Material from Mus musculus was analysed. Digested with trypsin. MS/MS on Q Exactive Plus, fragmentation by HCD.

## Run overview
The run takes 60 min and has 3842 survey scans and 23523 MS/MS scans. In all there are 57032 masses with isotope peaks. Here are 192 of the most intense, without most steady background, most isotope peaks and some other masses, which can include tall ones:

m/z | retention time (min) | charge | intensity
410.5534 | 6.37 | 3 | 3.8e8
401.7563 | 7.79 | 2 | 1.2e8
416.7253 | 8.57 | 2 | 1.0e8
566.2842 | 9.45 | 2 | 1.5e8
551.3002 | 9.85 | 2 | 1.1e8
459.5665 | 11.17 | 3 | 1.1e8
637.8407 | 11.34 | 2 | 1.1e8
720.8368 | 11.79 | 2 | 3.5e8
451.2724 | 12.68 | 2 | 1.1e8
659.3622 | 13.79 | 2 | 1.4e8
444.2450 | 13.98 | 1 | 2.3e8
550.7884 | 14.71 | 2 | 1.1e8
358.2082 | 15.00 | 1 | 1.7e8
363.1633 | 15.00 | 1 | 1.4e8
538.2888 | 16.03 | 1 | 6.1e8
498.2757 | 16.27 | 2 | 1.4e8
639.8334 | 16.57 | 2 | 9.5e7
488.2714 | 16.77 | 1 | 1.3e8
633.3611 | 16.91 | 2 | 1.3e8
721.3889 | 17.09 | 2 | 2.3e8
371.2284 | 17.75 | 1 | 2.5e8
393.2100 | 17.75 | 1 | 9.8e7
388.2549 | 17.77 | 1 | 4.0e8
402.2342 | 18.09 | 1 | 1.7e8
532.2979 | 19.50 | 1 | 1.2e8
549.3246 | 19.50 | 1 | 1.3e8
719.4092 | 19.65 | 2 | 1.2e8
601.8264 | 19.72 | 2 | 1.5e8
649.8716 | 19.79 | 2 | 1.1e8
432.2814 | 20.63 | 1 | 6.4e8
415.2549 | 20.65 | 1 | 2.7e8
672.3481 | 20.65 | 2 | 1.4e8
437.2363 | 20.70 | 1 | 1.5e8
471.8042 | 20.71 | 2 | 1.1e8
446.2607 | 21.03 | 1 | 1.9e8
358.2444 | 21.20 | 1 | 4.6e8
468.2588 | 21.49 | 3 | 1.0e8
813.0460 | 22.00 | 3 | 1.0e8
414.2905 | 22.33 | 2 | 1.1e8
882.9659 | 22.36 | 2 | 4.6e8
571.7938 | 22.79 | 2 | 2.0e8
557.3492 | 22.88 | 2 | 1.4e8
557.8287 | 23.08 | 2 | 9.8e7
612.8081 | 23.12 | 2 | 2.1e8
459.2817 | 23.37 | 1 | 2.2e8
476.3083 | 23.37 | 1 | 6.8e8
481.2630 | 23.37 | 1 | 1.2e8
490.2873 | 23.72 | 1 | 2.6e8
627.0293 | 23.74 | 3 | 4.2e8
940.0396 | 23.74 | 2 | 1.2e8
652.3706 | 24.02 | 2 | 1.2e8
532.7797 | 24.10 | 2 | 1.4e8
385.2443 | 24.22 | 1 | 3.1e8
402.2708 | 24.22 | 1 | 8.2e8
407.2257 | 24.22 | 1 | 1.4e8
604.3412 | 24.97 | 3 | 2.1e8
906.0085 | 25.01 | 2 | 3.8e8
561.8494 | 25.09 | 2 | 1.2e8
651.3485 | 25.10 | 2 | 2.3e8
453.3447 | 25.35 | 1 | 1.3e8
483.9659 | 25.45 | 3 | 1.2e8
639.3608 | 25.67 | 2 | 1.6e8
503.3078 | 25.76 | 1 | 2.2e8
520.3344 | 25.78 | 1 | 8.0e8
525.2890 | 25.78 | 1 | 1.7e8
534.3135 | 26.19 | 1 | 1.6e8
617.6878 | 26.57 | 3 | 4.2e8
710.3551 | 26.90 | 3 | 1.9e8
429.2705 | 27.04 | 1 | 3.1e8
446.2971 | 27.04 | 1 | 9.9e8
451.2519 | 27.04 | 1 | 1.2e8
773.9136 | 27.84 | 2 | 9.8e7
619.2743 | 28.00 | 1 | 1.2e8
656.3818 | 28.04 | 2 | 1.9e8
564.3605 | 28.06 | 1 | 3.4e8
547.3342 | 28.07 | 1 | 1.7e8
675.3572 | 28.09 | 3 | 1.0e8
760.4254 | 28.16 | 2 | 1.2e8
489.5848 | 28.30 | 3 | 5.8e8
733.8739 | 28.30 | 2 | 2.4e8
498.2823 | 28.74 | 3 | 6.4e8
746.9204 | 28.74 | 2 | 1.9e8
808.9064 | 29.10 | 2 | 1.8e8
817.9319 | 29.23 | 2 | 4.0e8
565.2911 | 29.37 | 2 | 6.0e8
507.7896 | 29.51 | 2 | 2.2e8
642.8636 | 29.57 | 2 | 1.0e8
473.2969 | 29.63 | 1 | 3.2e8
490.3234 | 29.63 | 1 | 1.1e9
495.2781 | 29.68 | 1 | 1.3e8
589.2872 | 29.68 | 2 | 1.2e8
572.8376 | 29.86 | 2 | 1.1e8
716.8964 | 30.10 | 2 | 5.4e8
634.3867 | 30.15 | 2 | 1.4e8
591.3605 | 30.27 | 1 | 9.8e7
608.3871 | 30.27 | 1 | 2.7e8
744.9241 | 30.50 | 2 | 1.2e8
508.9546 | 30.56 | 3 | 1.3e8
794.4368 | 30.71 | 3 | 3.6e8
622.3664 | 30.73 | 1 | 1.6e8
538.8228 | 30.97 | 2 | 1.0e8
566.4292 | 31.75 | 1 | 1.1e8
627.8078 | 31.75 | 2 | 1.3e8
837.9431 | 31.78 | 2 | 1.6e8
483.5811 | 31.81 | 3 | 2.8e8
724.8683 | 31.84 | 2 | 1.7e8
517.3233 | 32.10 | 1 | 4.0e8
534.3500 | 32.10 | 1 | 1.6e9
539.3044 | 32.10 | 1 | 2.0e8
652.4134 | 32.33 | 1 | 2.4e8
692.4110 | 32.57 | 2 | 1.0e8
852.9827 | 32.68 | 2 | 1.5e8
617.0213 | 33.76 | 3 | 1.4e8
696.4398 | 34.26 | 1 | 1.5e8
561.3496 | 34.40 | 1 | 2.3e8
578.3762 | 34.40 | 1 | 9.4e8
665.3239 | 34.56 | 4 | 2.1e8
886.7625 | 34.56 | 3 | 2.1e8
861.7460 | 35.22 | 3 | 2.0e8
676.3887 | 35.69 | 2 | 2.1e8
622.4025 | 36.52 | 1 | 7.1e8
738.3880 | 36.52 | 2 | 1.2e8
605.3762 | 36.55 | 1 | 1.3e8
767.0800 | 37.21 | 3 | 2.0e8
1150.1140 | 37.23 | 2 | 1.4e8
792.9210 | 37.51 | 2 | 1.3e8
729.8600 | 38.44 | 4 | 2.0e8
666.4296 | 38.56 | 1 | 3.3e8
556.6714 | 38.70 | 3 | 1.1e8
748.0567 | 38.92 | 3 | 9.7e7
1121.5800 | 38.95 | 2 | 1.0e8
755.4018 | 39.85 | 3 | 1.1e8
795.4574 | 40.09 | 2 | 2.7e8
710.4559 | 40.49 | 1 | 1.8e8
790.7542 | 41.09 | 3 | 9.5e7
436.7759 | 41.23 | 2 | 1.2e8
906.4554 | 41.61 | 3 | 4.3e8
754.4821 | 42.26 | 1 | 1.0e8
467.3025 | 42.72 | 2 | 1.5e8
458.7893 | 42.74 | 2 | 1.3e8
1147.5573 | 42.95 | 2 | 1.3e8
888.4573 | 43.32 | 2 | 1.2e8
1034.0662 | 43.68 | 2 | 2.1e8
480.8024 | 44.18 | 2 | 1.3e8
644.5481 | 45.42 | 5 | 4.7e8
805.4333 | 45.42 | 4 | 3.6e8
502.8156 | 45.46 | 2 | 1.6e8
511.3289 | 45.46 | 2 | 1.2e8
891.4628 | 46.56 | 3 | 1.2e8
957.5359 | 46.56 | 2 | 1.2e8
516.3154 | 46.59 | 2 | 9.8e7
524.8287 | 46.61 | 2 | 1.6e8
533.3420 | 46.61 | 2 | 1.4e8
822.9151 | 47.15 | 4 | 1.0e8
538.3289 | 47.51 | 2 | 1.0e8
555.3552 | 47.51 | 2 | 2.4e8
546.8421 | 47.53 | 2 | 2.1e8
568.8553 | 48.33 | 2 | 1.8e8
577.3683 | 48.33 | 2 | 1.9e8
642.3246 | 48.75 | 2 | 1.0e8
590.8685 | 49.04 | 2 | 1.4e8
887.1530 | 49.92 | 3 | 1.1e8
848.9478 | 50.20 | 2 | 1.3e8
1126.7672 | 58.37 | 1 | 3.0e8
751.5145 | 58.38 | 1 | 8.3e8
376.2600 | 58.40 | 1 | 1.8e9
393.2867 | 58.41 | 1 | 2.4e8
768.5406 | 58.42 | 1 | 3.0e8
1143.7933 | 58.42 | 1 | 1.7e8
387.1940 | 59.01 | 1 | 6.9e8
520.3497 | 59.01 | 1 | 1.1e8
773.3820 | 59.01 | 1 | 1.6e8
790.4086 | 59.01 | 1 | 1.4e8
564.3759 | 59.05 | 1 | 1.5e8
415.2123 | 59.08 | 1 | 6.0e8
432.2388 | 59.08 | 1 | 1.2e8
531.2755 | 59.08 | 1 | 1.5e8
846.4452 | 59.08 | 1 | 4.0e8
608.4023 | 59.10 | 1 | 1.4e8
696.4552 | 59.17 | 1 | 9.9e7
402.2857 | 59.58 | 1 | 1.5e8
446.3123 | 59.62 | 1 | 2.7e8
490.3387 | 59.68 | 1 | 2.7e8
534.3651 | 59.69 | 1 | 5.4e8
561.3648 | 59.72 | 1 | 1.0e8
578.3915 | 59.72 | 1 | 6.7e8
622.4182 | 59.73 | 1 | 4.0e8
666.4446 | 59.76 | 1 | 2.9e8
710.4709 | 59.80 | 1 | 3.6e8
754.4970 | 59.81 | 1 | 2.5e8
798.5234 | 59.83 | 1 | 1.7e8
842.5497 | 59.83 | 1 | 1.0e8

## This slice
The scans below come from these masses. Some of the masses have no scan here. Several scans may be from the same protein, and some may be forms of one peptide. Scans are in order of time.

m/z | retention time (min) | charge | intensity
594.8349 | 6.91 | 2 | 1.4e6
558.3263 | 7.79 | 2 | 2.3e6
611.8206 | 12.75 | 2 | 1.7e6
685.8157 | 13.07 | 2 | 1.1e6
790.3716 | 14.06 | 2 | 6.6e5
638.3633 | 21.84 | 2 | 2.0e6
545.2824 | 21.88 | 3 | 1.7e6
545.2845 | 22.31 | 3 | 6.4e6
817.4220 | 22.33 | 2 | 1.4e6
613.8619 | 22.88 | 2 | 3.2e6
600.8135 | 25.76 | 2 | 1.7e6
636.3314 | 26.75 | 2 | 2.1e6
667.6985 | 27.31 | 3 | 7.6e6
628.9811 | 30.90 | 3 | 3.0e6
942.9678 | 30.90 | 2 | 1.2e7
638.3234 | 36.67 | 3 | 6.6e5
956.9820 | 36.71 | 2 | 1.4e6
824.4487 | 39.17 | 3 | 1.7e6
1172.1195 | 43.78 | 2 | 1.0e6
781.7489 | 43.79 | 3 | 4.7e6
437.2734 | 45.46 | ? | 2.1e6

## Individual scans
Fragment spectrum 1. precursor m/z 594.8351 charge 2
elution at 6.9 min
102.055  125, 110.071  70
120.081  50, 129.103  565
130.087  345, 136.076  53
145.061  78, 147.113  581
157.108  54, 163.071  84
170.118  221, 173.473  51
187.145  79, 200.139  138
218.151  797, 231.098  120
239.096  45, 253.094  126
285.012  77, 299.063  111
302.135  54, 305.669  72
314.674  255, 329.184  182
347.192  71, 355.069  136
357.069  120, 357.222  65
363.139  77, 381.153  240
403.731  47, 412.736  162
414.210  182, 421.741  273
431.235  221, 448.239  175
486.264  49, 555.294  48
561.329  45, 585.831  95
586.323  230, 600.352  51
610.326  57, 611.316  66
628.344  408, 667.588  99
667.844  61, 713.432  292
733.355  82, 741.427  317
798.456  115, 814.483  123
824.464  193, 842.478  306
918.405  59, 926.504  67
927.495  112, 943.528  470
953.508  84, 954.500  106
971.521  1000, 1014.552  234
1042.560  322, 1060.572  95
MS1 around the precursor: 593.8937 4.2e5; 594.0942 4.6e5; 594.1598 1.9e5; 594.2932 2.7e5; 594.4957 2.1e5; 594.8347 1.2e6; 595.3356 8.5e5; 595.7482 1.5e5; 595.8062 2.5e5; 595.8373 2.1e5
Labelled peaks:
  102.055 imm. E
  129.103 y1-H2O
  130.087 y1-NH3
  147.113 y1
  200.139 y2-H2O
  218.151 y2
  231.098 int TE
  302.135 int TEA
  305.669 b4-H2O(2+)
  314.674 b4(2+)
  329.184 y3-H2O
  347.192 y3
  412.736 b6-H2O(2+)
  414.210 b3
  421.741 b6(2+)
  448.239 y4
  486.264 b7(2+)
  561.329 y5
  585.831 prec-H2O(2+)
  586.323 prec-NH3(2+)
  600.352 a4
  610.326 b4-H2O
  611.316 b4-NH3
  628.344 b4
  713.432 a5
  741.427 b5
  814.483 a6
  824.464 b6-H2O
  842.478 b6
  943.528 a7
  953.508 b7-H2O
  954.500 b7-NH3
  971.521 b7
  1014.552 y8-H2O
  1042.560 b8
Top candidate: RQEK(hib)ITEAK
Estimated probability: 0.90
Alternatives: nothing close

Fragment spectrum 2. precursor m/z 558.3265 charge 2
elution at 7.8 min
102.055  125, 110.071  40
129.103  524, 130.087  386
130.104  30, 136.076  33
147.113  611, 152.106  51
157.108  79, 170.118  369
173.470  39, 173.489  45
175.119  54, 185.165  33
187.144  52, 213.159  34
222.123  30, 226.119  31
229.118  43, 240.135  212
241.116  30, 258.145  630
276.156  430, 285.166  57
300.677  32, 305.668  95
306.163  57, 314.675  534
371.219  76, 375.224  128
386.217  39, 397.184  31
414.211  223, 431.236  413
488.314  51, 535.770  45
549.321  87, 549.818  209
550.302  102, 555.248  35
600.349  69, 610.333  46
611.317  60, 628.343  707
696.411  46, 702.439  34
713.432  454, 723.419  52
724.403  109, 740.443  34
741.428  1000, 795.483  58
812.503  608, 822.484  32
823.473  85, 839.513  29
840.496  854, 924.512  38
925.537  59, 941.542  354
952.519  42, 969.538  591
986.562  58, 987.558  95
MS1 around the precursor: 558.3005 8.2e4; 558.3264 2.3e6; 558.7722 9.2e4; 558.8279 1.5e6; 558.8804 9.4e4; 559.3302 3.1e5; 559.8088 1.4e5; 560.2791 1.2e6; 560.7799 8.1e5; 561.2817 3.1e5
Labelled peaks:
  102.055 imm. E
  129.103 y1-H2O
  130.087 y1-NH3
  130.104 y1-H2O+i
  147.113 y1
  185.165 int LV-CO
  213.159 int LV
  229.118 int VE
  258.145 y2-H2O
  276.156 y2
  285.166 b2
  305.668 b4-H2O(2+)
  306.163 b4-NH3(2+)
  314.675 b4(2+)
  371.219 b5(2+)
  375.224 y3
  386.217 a3
  397.184 b3-NH3
  414.211 b3
  488.314 y4
  549.321 prec-H2O(2+)
  549.818 prec-NH3(2+)
  600.349 a4
  610.333 b4-H2O
  611.317 b4-NH3
  628.343 b4
  702.439 y5
  713.432 a5
  723.419 b5-H2O
  724.403 b5-NH3
  741.428 b5
  812.503 a6
  822.484 b6-H2O
  823.473 b6-NH3
  840.496 b6
  941.542 y7-H2O
  952.519 b7-NH3
  969.538 b7
Top candidate: RQEK(hib)LVEK
Estimated probability: 0.90
Alternatives: nothing close

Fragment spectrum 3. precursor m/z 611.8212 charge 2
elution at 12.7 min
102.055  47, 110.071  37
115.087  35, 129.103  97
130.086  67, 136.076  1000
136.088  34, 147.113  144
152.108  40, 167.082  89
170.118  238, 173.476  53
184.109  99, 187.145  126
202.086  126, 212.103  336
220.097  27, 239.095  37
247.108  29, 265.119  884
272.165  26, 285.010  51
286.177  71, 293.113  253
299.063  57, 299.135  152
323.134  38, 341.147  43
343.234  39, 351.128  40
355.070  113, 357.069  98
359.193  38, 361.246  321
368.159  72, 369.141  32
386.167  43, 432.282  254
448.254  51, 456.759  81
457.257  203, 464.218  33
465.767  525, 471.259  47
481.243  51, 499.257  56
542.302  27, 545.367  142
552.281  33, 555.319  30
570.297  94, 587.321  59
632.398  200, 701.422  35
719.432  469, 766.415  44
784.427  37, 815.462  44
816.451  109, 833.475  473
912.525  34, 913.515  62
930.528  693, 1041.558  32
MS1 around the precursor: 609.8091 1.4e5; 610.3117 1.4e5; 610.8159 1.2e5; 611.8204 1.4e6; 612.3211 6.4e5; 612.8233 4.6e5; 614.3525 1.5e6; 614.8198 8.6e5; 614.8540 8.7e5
Labelled peaks:
  102.055 imm. E
  129.103 y1-H2O
  130.086 y1-NH3
  136.076 imm. Y
  147.113 y1
  184.109 int PN-CO
  212.103 int PN
  265.119 a2
  286.177 int AK(hib)
  293.113 b2
  299.135 int PNS
  323.134 int EPN-H2O
  341.147 int EPN
  343.234 y2-H2O
  359.193 int SSLA
  361.246 y2
  386.167 int PNSS
  432.282 y3
  456.759 y8-H2O(2+)
  457.257 y8-NH3(2+)
  465.767 y8(2+)
  545.367 y4
  632.398 y5
  701.422 y6-H2O
  719.432 y6
  815.462 y7-H2O
  816.451 y7-NH3
  833.475 y7
  912.525 y8-H2O
  930.528 y8
  1041.558 y9-H2O
Top candidate: YEPNSSLAK(hib)K
Estimated probability: 0.90
Alternatives: nothing close

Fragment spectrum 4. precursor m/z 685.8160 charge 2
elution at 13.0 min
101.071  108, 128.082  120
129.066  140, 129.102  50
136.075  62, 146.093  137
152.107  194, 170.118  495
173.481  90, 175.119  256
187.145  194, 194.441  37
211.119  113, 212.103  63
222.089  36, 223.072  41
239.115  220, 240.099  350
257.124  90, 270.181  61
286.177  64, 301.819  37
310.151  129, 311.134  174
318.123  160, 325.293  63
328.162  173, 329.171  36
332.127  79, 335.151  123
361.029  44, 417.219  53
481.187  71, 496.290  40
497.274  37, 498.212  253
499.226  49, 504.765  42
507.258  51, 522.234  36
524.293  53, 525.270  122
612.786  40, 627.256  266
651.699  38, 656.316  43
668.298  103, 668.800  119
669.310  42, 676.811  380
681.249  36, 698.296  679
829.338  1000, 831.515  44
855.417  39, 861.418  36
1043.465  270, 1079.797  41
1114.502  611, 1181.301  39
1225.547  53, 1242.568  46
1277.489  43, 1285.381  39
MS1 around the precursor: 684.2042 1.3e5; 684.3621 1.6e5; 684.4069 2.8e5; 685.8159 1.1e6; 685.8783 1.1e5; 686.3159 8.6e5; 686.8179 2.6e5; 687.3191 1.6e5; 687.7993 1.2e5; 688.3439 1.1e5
Labelled peaks:
  101.071 a1
  136.075 imm. Y
  175.119 y1
  239.115 b2-H2O
  240.099 b2-NH3
  257.124 b2
  286.177 int AK(hib)
  310.151 b3-H2O
  311.134 b3-NH3
  318.123 y2-NH3
  328.162 b3
  332.127 int MAE
  335.151 y2
  417.219 int AK(hib)M
  481.187 y3-NH3
  498.212 y3
  522.234 y7(2+)
  524.293 b4-H2O
  525.270 b4-NH3
  612.786 y9-H2O(2+)
  627.256 y4
  656.316 b5-NH3
  676.811 prec-H2O(2+)
  698.296 y5
  829.338 y6
  855.417 b7-H2O
  1043.465 y7
  1114.502 y8
  1225.547 y9-NH3
  1242.568 y9
Top candidate: QQAK(hib)MAEYC(cam)R
Estimated probability: 0.90
Alternatives: nothing close

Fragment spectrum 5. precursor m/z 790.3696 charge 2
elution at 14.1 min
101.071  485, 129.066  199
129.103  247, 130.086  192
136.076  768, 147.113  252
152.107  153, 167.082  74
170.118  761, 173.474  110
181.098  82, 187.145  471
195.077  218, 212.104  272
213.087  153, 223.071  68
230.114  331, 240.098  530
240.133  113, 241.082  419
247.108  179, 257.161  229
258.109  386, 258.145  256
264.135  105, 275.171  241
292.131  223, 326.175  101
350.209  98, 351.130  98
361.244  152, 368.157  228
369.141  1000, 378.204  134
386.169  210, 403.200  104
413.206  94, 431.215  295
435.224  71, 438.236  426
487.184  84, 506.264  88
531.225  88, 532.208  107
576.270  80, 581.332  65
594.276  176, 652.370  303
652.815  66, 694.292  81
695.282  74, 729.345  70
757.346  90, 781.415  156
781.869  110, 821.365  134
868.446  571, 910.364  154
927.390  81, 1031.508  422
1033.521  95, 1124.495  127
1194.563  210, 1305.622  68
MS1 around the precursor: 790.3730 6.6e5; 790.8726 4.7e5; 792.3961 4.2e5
Labelled peaks:
  101.071 a1
  129.103 y1-H2O
  130.086 y1-NH3
  136.076 imm. Y
  147.113 y1
  230.114 a2
  240.098 b2-H2O
  241.082 b2-NH3
  257.161 y2-H2O
  258.109 b2
  258.145 y2-NH3
  264.135 int QY-CO
  275.171 y2
  292.131 int QY
  350.209 int K(hib)Y-CO
  368.157 b3-H2O
  369.141 b3-NH3
  378.204 int K(hib)Y
  386.169 b3
  413.206 int SEK(hib)-H2O
  431.215 int SEK(hib)
  438.236 y3
  506.264 int K(hib)YQ
  531.225 b4-H2O
  532.208 b4-NH3
  594.276 int YSEK(hib)
  652.370 y4
  652.815 y9-H2O(2+)
  694.292 b5-H2O
  781.415 y5
  868.446 y6
  910.364 b7-H2O
  1031.508 y7
  1124.495 b8-H2O
  1194.563 y8
Top candidate: QEQYYSEK(hib)YQK
Estimated probability: 0.90
Alternatives: nothing close

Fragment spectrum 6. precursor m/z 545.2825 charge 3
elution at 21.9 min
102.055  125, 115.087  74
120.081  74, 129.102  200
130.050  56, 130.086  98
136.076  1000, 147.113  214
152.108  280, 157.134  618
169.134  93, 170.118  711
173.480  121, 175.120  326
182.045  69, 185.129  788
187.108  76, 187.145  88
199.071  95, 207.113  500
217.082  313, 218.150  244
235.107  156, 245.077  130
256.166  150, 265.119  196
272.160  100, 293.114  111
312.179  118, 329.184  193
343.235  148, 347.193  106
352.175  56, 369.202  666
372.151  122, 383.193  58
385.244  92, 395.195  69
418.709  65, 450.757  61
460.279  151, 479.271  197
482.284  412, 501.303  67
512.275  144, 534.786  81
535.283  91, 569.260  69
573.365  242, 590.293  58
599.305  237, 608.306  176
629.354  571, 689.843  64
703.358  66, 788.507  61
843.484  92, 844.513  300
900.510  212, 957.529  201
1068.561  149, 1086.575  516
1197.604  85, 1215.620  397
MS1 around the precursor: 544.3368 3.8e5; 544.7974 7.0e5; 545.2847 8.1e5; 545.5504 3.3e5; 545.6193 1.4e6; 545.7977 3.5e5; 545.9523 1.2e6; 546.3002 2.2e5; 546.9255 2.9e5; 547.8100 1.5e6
Labelled peaks:
  102.055 imm. E
  120.081 imm. F
  136.076 imm. Y
  157.134 a2
  175.120 y1
  185.129 b2
  207.113 int AY-CO
  235.107 int AY
  256.166 b3
  265.119 int YE-CO
  272.160 int GK(hib)
  293.114 int YE
  312.179 y2
  329.184 int GGK(hib)
  352.175 y3-NH3
  369.202 y3
  450.757 y7(2+)
  479.271 y8(2+)
  482.284 y4
  534.786 y9-H2O(2+)
  535.283 y9-NH3(2+)
  599.305 y10-H2O(2+)
  608.306 y10(2+)
  629.354 y5
  689.843 y11(2+)
  843.484 y6
  900.510 y7
  957.529 y8
  1068.561 y9-H2O
  1086.575 y9
  1197.604 y10-H2O
  1215.620 y10
Top candidate: IAAYEEGGK(hib)FIGHR
Estimated probability: 0.90
Alternatives: nothing close

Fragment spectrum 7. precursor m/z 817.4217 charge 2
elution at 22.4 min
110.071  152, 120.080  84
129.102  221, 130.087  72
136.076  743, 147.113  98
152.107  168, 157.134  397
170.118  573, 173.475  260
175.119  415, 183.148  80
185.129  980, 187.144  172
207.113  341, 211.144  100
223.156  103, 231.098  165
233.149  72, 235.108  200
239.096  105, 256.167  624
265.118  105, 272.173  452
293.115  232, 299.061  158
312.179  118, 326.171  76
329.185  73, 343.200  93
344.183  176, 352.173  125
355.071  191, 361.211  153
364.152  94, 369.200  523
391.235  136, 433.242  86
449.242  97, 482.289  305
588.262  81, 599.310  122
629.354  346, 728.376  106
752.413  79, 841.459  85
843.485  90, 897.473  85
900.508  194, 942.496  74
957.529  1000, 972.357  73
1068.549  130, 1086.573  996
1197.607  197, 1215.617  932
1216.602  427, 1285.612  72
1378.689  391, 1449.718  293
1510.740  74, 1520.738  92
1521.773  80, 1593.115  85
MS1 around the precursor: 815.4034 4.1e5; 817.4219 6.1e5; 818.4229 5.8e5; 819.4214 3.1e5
Same neutral mass as scan 6, at another charge and at about the same time. The peaks in common include scan 6's y3, y4, y5, y6, y7, y8, y9 and y10.
Labelled peaks:
  110.071 imm. H
  120.080 imm. F
  136.076 imm. Y
  157.134 a2
  175.119 y1
  185.129 b2
  207.113 int AY-CO
  235.108 int AY
  256.167 b3
  265.118 int YE-CO
  293.115 int YE
  312.179 y2
  329.185 int GGK(hib)
  352.173 y3-NH3
  364.152 int AYE
  369.200 y3
  482.289 y4
  599.310 y10-H2O(2+)
  629.354 y5
  843.485 y6
  900.508 y7
  957.529 y8
  1086.573 y9
  1197.607 y10-H2O
  1215.617 y10
  1378.689 y11
  1449.718 y12
Top candidate: IAAYEEGGK(hib)FIGHR
Estimated probability: 0.90
Alternatives: nothing close

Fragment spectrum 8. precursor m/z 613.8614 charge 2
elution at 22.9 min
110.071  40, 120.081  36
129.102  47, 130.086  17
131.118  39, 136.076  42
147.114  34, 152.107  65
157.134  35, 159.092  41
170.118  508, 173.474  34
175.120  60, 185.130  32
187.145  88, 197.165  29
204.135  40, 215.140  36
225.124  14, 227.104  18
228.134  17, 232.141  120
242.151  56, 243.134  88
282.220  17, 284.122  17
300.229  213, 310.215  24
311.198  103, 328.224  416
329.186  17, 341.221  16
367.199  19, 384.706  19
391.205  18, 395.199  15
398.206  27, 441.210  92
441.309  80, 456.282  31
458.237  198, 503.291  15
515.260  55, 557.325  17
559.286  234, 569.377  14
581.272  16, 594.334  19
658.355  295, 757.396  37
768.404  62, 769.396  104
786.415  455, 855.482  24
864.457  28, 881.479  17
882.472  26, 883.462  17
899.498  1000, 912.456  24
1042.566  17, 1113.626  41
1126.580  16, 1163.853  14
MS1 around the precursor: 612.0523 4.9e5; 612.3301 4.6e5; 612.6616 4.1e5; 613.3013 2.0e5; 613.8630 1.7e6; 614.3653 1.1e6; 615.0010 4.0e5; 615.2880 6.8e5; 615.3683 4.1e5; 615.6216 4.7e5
Labelled peaks:
  175.120 y1
  227.104 int PE
  228.134 int QV
  232.141 y2
  242.151 int LQ
  300.229 a2
  310.215 b2-H2O
  311.198 b2-NH3
  328.224 b2
  329.186 int QVT
  341.221 int LQV
  384.706 y7-H2O(2+)
  441.210 y4-NH3
  441.309 b3
  456.282 int K(hib)LQ
  458.237 y4
  557.325 y9(2+)
  559.286 y5
  658.355 y6
  768.404 y7-H2O
  786.415 y7
  882.472 y8-NH3
  899.498 y8
  1113.626 y9
Top candidate: LK(hib)LQVTPEGR
Estimated probability: 0.90
Alternatives: nothing close

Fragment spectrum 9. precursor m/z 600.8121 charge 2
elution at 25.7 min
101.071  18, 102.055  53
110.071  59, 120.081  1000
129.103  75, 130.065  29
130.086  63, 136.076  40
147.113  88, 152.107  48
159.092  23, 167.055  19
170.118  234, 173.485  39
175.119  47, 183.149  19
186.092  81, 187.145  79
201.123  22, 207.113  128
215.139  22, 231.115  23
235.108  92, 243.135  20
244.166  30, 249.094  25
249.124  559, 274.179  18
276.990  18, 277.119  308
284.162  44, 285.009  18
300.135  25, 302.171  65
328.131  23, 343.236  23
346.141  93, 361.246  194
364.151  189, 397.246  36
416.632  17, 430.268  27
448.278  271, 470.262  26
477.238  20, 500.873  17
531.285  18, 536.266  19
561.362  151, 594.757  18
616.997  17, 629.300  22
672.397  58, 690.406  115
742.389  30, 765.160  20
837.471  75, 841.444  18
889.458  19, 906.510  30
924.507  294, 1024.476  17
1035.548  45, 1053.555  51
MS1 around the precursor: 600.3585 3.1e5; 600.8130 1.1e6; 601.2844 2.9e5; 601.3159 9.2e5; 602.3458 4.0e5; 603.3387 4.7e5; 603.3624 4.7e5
Labelled peaks:
  102.055 imm. E
  120.081 imm. F
  129.103 y1-H2O
  130.086 y1-NH3
  147.113 y1
  201.123 int IS
  207.113 int SF-CO
  215.139 int EI-CO
  235.108 int SF
  243.135 int EI
  249.124 a2
  274.179 int SK(hib)-CO
  277.119 b2
  284.162 int SK(hib)-H2O
  302.171 int SK(hib)
  343.236 y2-H2O
  346.141 b3-H2O
  361.246 y2
  364.151 b3
  430.268 y3-H2O
  448.278 y3
  477.238 int SFEI
  561.362 y4
  672.397 y5-H2O
  690.406 y5
  837.471 y6
  924.507 y7
  1035.548 y8-H2O
  1053.555 y8
Top candidate: FESFEISK(hib)K
Estimated probability: 0.90
Alternatives: nothing close

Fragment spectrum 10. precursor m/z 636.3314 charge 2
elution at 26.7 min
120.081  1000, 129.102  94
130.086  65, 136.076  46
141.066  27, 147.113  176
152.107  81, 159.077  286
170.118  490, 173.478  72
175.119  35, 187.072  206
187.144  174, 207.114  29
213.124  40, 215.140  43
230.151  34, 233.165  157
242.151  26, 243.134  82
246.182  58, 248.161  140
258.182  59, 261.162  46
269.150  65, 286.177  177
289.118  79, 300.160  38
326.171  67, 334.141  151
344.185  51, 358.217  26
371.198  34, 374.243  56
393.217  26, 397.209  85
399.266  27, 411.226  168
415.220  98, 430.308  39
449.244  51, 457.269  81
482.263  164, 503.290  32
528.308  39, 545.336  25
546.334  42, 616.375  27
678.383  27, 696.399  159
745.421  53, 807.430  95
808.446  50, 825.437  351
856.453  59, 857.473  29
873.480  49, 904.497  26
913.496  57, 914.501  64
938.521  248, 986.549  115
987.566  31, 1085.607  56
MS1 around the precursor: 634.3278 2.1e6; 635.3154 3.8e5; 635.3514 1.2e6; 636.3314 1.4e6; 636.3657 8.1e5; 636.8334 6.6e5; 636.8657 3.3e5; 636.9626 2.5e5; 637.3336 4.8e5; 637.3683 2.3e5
Labelled peaks:
  120.081 imm. F
  129.102 y1-H2O
  130.086 y1-NH3
  136.076 imm. Y
  147.113 y1
  159.077 a2
  187.072 b2
  215.140 int LE-CO
  230.151 y2-H2O
  233.165 int FL-CO
  243.134 int LE
  248.161 y2
  258.182 int K(hib)A-CO
  261.162 int FL
  286.177 int K(hib)A
  326.171 int EK(hib)-H2O
  334.141 b3
  344.185 int EK(hib)
  393.217 y3-H2O
  397.209 int EK(hib)A-H2O
  411.226 y3
  415.220 int EK(hib)A
  449.244 int K(hib)AY
  457.269 int LEK(hib)
  482.263 y4
  528.308 int LEK(hib)A
  678.383 y5-H2O
  696.399 y5
  807.430 y6-H2O
  825.437 y6
  938.521 y7
Top candidate: DAFLEK(hib)AYTK
Estimated probability: 0.90
Alternatives: nothing close

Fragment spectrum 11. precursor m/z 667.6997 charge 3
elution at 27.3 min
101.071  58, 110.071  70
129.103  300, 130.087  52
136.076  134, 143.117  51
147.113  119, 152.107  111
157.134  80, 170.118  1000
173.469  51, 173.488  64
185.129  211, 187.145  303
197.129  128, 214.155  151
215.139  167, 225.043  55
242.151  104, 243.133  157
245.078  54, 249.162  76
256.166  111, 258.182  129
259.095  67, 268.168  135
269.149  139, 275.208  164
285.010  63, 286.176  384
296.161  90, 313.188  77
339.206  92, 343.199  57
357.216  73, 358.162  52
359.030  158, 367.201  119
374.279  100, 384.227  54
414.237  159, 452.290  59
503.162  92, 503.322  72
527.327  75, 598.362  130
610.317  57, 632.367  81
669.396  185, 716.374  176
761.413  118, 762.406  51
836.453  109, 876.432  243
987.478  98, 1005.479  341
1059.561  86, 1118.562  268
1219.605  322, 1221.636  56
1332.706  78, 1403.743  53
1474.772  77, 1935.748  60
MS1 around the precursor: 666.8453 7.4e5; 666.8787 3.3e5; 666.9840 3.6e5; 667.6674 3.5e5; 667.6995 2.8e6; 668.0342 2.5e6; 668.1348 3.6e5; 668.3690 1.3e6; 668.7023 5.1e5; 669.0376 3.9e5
Labelled peaks:
  101.071 imm. Q
  129.103 y1-H2O
  130.087 y1-NH3
  147.113 y1
  157.134 int LA-CO
  185.129 int LA
  187.145 int LT-CO
  197.129 int LT-H2O
  214.155 int QL-CO
  215.139 int LT
  242.151 int QL
  243.133 int LE
  245.078 int ED
  256.166 int LAA
  258.182 a2
  259.095 int EE
  268.168 b2-H2O
  269.149 b2-NH3
  275.208 y2
  286.176 b2
  313.188 int QLA
  339.206 int EVK-H2O
  343.199 int K(hib)Q
  357.216 int EVK
  358.162 int LED
  374.279 y3
  384.227 int QLAA
  414.237 b3
  503.162 int EDEE
  503.322 y4
  527.327 b4
  598.362 b5
  610.317 y10(2+)
  632.367 y5
  669.396 b6
  761.413 y6
  876.432 y7
  987.478 y8-H2O
  1005.479 y8
  1118.562 y9
  1219.605 y10
  1332.706 y11
  1403.743 y12
  1474.772 y13
Top candidate: AK(hib)QLAALTLEDEEEVKK
Estimated probability: 0.90
Alternatives: nothing close

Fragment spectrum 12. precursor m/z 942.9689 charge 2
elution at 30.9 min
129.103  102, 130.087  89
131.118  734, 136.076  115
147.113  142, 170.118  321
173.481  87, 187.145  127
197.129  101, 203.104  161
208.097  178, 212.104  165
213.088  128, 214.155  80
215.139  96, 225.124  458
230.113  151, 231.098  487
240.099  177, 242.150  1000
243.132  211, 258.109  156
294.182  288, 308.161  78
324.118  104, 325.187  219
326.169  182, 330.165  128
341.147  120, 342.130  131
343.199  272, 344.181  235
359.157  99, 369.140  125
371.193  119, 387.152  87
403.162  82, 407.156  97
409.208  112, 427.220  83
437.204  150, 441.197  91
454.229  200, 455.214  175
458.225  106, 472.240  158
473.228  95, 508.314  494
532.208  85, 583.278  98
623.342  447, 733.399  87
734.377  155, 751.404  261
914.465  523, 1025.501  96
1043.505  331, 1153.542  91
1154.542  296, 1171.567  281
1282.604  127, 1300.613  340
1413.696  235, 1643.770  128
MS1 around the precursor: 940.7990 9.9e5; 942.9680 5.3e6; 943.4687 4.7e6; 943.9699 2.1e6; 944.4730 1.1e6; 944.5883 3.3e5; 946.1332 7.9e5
Labelled peaks:
  129.103 y1-H2O
  130.087 y1-NH3
  136.076 imm. Y
  147.113 y1
  203.104 int TE-CO
  212.104 int QT-H2O
  213.088 int TE-H2O
  214.155 a2
  225.124 b2-NH3
  230.113 int QT
  231.098 int TE
  240.099 int EQ-H2O
  242.150 b2
  258.109 int EQ
  294.182 y2
  325.187 b3-H2O
  326.169 b3-NH3
  330.165 int DK(hib)
  341.147 int QTE-H2O
  343.199 b3
  344.181 int TEL
  359.157 int QTE
  369.140 int EQE-H2O
  371.193 int LEQ
  387.152 int EQE
  407.156 int YQD
  454.229 b4-H2O
  455.214 b4-NH3
  458.225 int QDK(hib)
  472.240 b4
  473.228 int TELE
  508.314 y3
  623.342 y4
  734.377 y5-NH3
  751.404 y5
  914.465 y6
  1025.501 y7-H2O
  1043.505 y7
  1154.542 y8-NH3
  1171.567 y8
  1282.604 y9-H2O
  1300.613 y9
  1413.696 y10
  1643.770 y12
Top candidate: LQTELEQEYQDK(hib)FK
Estimated probability: 0.90
Alternatives: nothing close

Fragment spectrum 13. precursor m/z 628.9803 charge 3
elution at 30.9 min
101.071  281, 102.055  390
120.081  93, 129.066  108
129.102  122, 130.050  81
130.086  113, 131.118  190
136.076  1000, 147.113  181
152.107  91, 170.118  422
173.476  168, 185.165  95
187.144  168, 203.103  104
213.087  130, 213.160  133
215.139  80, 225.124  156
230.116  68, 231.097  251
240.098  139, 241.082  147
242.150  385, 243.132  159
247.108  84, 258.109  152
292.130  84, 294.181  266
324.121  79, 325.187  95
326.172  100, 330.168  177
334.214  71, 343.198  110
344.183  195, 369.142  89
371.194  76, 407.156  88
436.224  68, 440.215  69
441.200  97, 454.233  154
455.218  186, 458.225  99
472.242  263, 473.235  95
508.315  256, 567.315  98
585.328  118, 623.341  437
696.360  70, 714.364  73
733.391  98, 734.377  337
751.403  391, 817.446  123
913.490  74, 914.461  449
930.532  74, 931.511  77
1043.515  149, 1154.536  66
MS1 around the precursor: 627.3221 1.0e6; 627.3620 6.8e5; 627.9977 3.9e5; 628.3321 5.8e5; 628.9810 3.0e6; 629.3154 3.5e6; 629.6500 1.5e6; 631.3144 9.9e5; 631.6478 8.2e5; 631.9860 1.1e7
The same neutral mass as scan 12, at another charge and at about the same time. Recurring here: that scan's b4, y1, y2, y3, y4, y5, y6 and y7.
Labelled peaks:
  101.071 imm. Q
  102.055 imm. E
  120.081 imm. F
  129.102 y1-H2O
  130.086 y1-NH3
  136.076 imm. Y
  147.113 y1
  203.103 int TE-CO
  213.087 int TE-H2O
  225.124 b2-NH3
  230.116 int QT
  231.097 int TE
  240.098 int EQ-H2O
  242.150 b2
  258.109 int EQ
  292.130 int YQ
  294.181 y2
  325.187 b3-H2O
  326.172 b3-NH3
  330.168 int DK(hib)
  343.198 b3
  344.183 int TEL
  371.194 int LEQ
  407.156 int YQD
  454.233 b4-H2O
  455.218 b4-NH3
  458.225 int QDK(hib)
  472.242 b4
  508.315 y3
  567.315 b5-H2O
  585.328 b5
  623.341 y4
  696.360 b6-H2O
  714.364 b6
  733.391 y5-H2O
  734.377 y5-NH3
  751.403 y5
  914.461 y6
  1043.515 y7
  1154.536 y8-NH3
Top candidate: LQTELEQEYQDK(hib)FK
Estimated probability: 0.90
Alternatives: nothing close

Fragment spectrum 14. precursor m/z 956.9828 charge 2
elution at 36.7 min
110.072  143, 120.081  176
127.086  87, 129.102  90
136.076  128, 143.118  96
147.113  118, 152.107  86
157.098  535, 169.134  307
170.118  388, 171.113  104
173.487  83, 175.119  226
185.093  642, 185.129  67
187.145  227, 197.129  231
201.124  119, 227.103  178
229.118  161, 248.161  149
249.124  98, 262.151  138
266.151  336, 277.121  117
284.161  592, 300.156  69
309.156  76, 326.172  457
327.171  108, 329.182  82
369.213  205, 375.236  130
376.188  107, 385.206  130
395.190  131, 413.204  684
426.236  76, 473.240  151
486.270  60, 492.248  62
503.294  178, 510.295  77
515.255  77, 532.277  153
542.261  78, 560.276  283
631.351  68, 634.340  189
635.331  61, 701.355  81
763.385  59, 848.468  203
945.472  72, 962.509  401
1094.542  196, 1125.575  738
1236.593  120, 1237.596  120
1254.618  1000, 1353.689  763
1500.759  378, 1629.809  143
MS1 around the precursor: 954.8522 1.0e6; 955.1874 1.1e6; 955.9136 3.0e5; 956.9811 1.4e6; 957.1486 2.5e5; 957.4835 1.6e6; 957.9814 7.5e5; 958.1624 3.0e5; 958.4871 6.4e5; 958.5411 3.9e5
Labelled peaks:
  120.081 imm. F
  136.076 imm. Y
  157.098 a2
  169.134 int PV-CO
  175.119 y1
  185.093 b2
  197.129 int PV
  201.124 int LS
  229.118 int VE
  249.124 int EF-CO
  262.151 y2
  266.151 b3-H2O
  277.121 int EF
  284.161 b3
  326.172 int PVE
  329.182 int NK(hib)
  375.236 y3
  376.188 int VEF
  395.190 b4-H2O
  413.204 b4
  473.240 int PVEF
  486.270 y4-NH3
  492.248 int YNK(hib)
  503.294 y4
  532.277 a5
  542.261 b5-H2O
  560.276 b5
  634.340 y5
  701.355 int PVEFVE
  848.468 y6
  962.509 y7
  1125.575 y8
  1237.596 y9-NH3
  1254.618 y9
  1353.689 y10
  1500.759 y11
  1629.809 y12
Top candidate: SPVEFVEYNK(hib)MQLSR
Estimated probability: 0.90
Alternatives: nothing close

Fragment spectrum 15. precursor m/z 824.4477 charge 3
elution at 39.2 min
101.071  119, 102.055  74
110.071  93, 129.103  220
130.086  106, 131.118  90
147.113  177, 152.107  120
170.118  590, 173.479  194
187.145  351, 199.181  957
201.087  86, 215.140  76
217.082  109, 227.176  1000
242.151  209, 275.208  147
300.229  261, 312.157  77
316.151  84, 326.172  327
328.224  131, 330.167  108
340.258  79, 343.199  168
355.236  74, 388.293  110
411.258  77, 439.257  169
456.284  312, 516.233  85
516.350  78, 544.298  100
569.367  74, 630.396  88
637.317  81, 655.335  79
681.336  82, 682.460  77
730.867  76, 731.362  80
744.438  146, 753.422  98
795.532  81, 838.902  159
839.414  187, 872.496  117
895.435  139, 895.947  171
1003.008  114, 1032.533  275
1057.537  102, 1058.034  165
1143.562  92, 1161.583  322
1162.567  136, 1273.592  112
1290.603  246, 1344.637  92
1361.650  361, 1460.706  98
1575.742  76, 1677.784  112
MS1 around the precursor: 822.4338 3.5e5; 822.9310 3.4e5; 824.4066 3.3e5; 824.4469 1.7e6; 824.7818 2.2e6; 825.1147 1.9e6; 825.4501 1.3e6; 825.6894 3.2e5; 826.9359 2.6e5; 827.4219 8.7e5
Labelled peaks:
  101.071 imm. Q
  102.055 imm. E
  129.103 y1-H2O
  130.086 y1-NH3
  147.113 y1
  187.145 int LT-CO
  199.181 a2
  201.087 int AE
  215.140 int LT
  217.082 int TD
  227.176 b2
  242.151 int IQ
  275.208 y2
  300.229 int K(hib)L-CO
  312.157 int LTD-H2O
  316.151 int TDV
  328.224 int K(hib)L
  330.167 int LTD
  340.258 b3
  343.199 int QK(hib)
  355.236 int LIQ
  388.293 y3
  456.284 int IQK(hib)
  516.350 y4
  544.298 int K(hib)LTD
  569.367 int LIQK(hib)
  630.396 y5
  681.336 y11(2+)
  682.460 b5
  730.867 y12(2+)
  744.438 y6
  795.532 b6
  838.902 y14(2+)
  872.496 y7
  895.435 y15(2+)
  1032.533 y8
  1057.537 y17-H2O(2+)
  1058.034 y17-NH3(2+)
  1143.562 y9-H2O
  1161.583 y9
  1273.592 y10-NH3
  1290.603 y10
  1344.637 y11-NH3
  1361.650 y11
  1460.706 y12
  1575.742 y13
Top candidate: LLIQK(hib)LTDVAEEC(cam)QNNQLKK
Estimated probability: 0.90
Alternatives: nothing close

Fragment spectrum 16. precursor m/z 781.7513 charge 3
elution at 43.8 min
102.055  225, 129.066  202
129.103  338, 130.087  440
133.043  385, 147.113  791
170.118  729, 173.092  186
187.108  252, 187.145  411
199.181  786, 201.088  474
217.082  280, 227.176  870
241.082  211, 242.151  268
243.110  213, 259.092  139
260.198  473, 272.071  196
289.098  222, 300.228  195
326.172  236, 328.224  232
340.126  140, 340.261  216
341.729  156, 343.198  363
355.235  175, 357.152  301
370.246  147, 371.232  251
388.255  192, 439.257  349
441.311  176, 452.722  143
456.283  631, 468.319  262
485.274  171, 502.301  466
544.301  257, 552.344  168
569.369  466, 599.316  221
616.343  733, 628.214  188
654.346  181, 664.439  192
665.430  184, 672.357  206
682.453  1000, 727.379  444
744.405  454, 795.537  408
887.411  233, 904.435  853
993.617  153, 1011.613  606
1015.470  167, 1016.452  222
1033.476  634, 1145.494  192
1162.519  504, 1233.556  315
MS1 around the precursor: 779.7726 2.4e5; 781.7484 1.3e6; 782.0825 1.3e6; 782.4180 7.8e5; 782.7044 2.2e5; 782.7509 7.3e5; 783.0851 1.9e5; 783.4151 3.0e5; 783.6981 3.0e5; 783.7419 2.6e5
Relative to scan 15, the neutral mass is about 128.09 Da lighter. Recurring here: that scan's b2, b3, b5, b6 and y1. Shifted by that mass: that scan's y3 to 260.198 (y2 here), y4 to 388.255 (y3 here), y5 to 502.301 (y4 here), y6 to 616.343 (y5 here), y7 to 744.405 (y6 here).
Labelled peaks:
  102.055 imm. E
  129.103 y1-H2O
  130.087 y1-NH3
  133.043 imm. C(cam)
  147.113 y1
  173.092 int AE-CO
  199.181 a2
  201.088 int AE
  217.082 int TD
  227.176 b2
  241.082 int EE-H2O
  242.151 int IQ
  243.110 int QN
  259.092 int EE
  260.198 y2
  289.098 int C(cam)Q
  300.228 int K(hib)L-CO
  328.224 int K(hib)L
  340.261 b3
  341.729 b5(2+)
  343.198 int QK(hib)
  355.235 int LIQ
  357.152 int QNN
  370.246 y3-H2O
  371.232 y3-NH3
  388.255 y3
  452.722 y7(2+)
  456.283 int IQK(hib)
  468.319 b4
  485.274 y4-NH3
  502.301 y4
  544.301 int K(hib)LTD
  569.369 int LIQK(hib)
  599.316 y5-NH3
  616.343 y5
  664.439 b5-H2O
  665.430 b5-NH3
  682.453 b5
  727.379 y6-NH3
  744.405 y6
  795.537 b6
  887.411 y7-NH3
  904.435 y7
  1011.613 b8
  1015.470 y8-H2O
  1016.452 y8-NH3
  1033.476 y8
  1145.494 y9-NH3
  1162.519 y9
  1233.556 y10
Top candidate: LLIQK(hib)LTDVAEEC(cam)QNNQLK
Estimated probability: 0.90
Alternatives: nothing close

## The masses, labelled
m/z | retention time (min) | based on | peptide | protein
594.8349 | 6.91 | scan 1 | RQEK(hib)ITEAK | Plcb1
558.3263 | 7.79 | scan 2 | RQEK(hib)LVEK | Plcb1
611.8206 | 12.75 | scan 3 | YEPNSSLAK(hib)K | Plcb1
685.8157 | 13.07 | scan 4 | QQAK(hib)MAEYC(cam)R | Plcb1 (or a close relative)
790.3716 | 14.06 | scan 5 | QEQYYSEK(hib)YQK | Plcb1
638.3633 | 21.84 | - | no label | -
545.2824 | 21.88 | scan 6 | IAAYEEGGK(hib)FIGHR | Plcb1
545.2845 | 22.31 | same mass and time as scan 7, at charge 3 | IAAYEEGGK(hib)FIGHR | Plcb1
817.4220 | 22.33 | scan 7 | IAAYEEGGK(hib)FIGHR | Plcb1
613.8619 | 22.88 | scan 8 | LK(hib)LQVTPEGR | Plcb1
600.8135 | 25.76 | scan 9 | FESFEISK(hib)K | Plcb1
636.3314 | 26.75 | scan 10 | DAFLEK(hib)AYTK | Plcb1
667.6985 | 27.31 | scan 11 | AK(hib)QLAALTLEDEEEVKK | Plcb1
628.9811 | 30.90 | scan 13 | LQTELEQEYQDK(hib)FK | Plcb1
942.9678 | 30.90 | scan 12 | LQTELEQEYQDK(hib)FK | Plcb1
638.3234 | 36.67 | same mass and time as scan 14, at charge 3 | SPVEFVEYNK(hib)MQLSR | Plcb1
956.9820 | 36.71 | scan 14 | SPVEFVEYNK(hib)MQLSR | Plcb1
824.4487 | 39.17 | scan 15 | LLIQK(hib)LTDVAEEC(cam)QNNQLKK | Plcb1
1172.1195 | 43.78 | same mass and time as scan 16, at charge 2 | LLIQK(hib)LTDVAEEC(cam)QNNQLK | Plcb1
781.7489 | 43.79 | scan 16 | LLIQK(hib)LTDVAEEC(cam)QNNQLK | Plcb1
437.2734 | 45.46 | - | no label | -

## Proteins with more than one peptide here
- Scans 1, 2, 3, 4, 5, 6, 7, 8, 9, 10, 11, 12, 13, 14, 15 and 16: 14 peptides of 1-phosphatidylinositol 4,5-bisphosphate phosphodiesterase beta-1 (Plcb1, Q9Z1B3). These scans cover residues 149-168, 278-287, 420-429, 552-560, 582-596, 747-760, 824-840, 1021-1031, 1037-1056, 1076-1084, 1120-1127 and 1142-1155 of its 1216 residues. 1 of the peptides could also come from a close relative.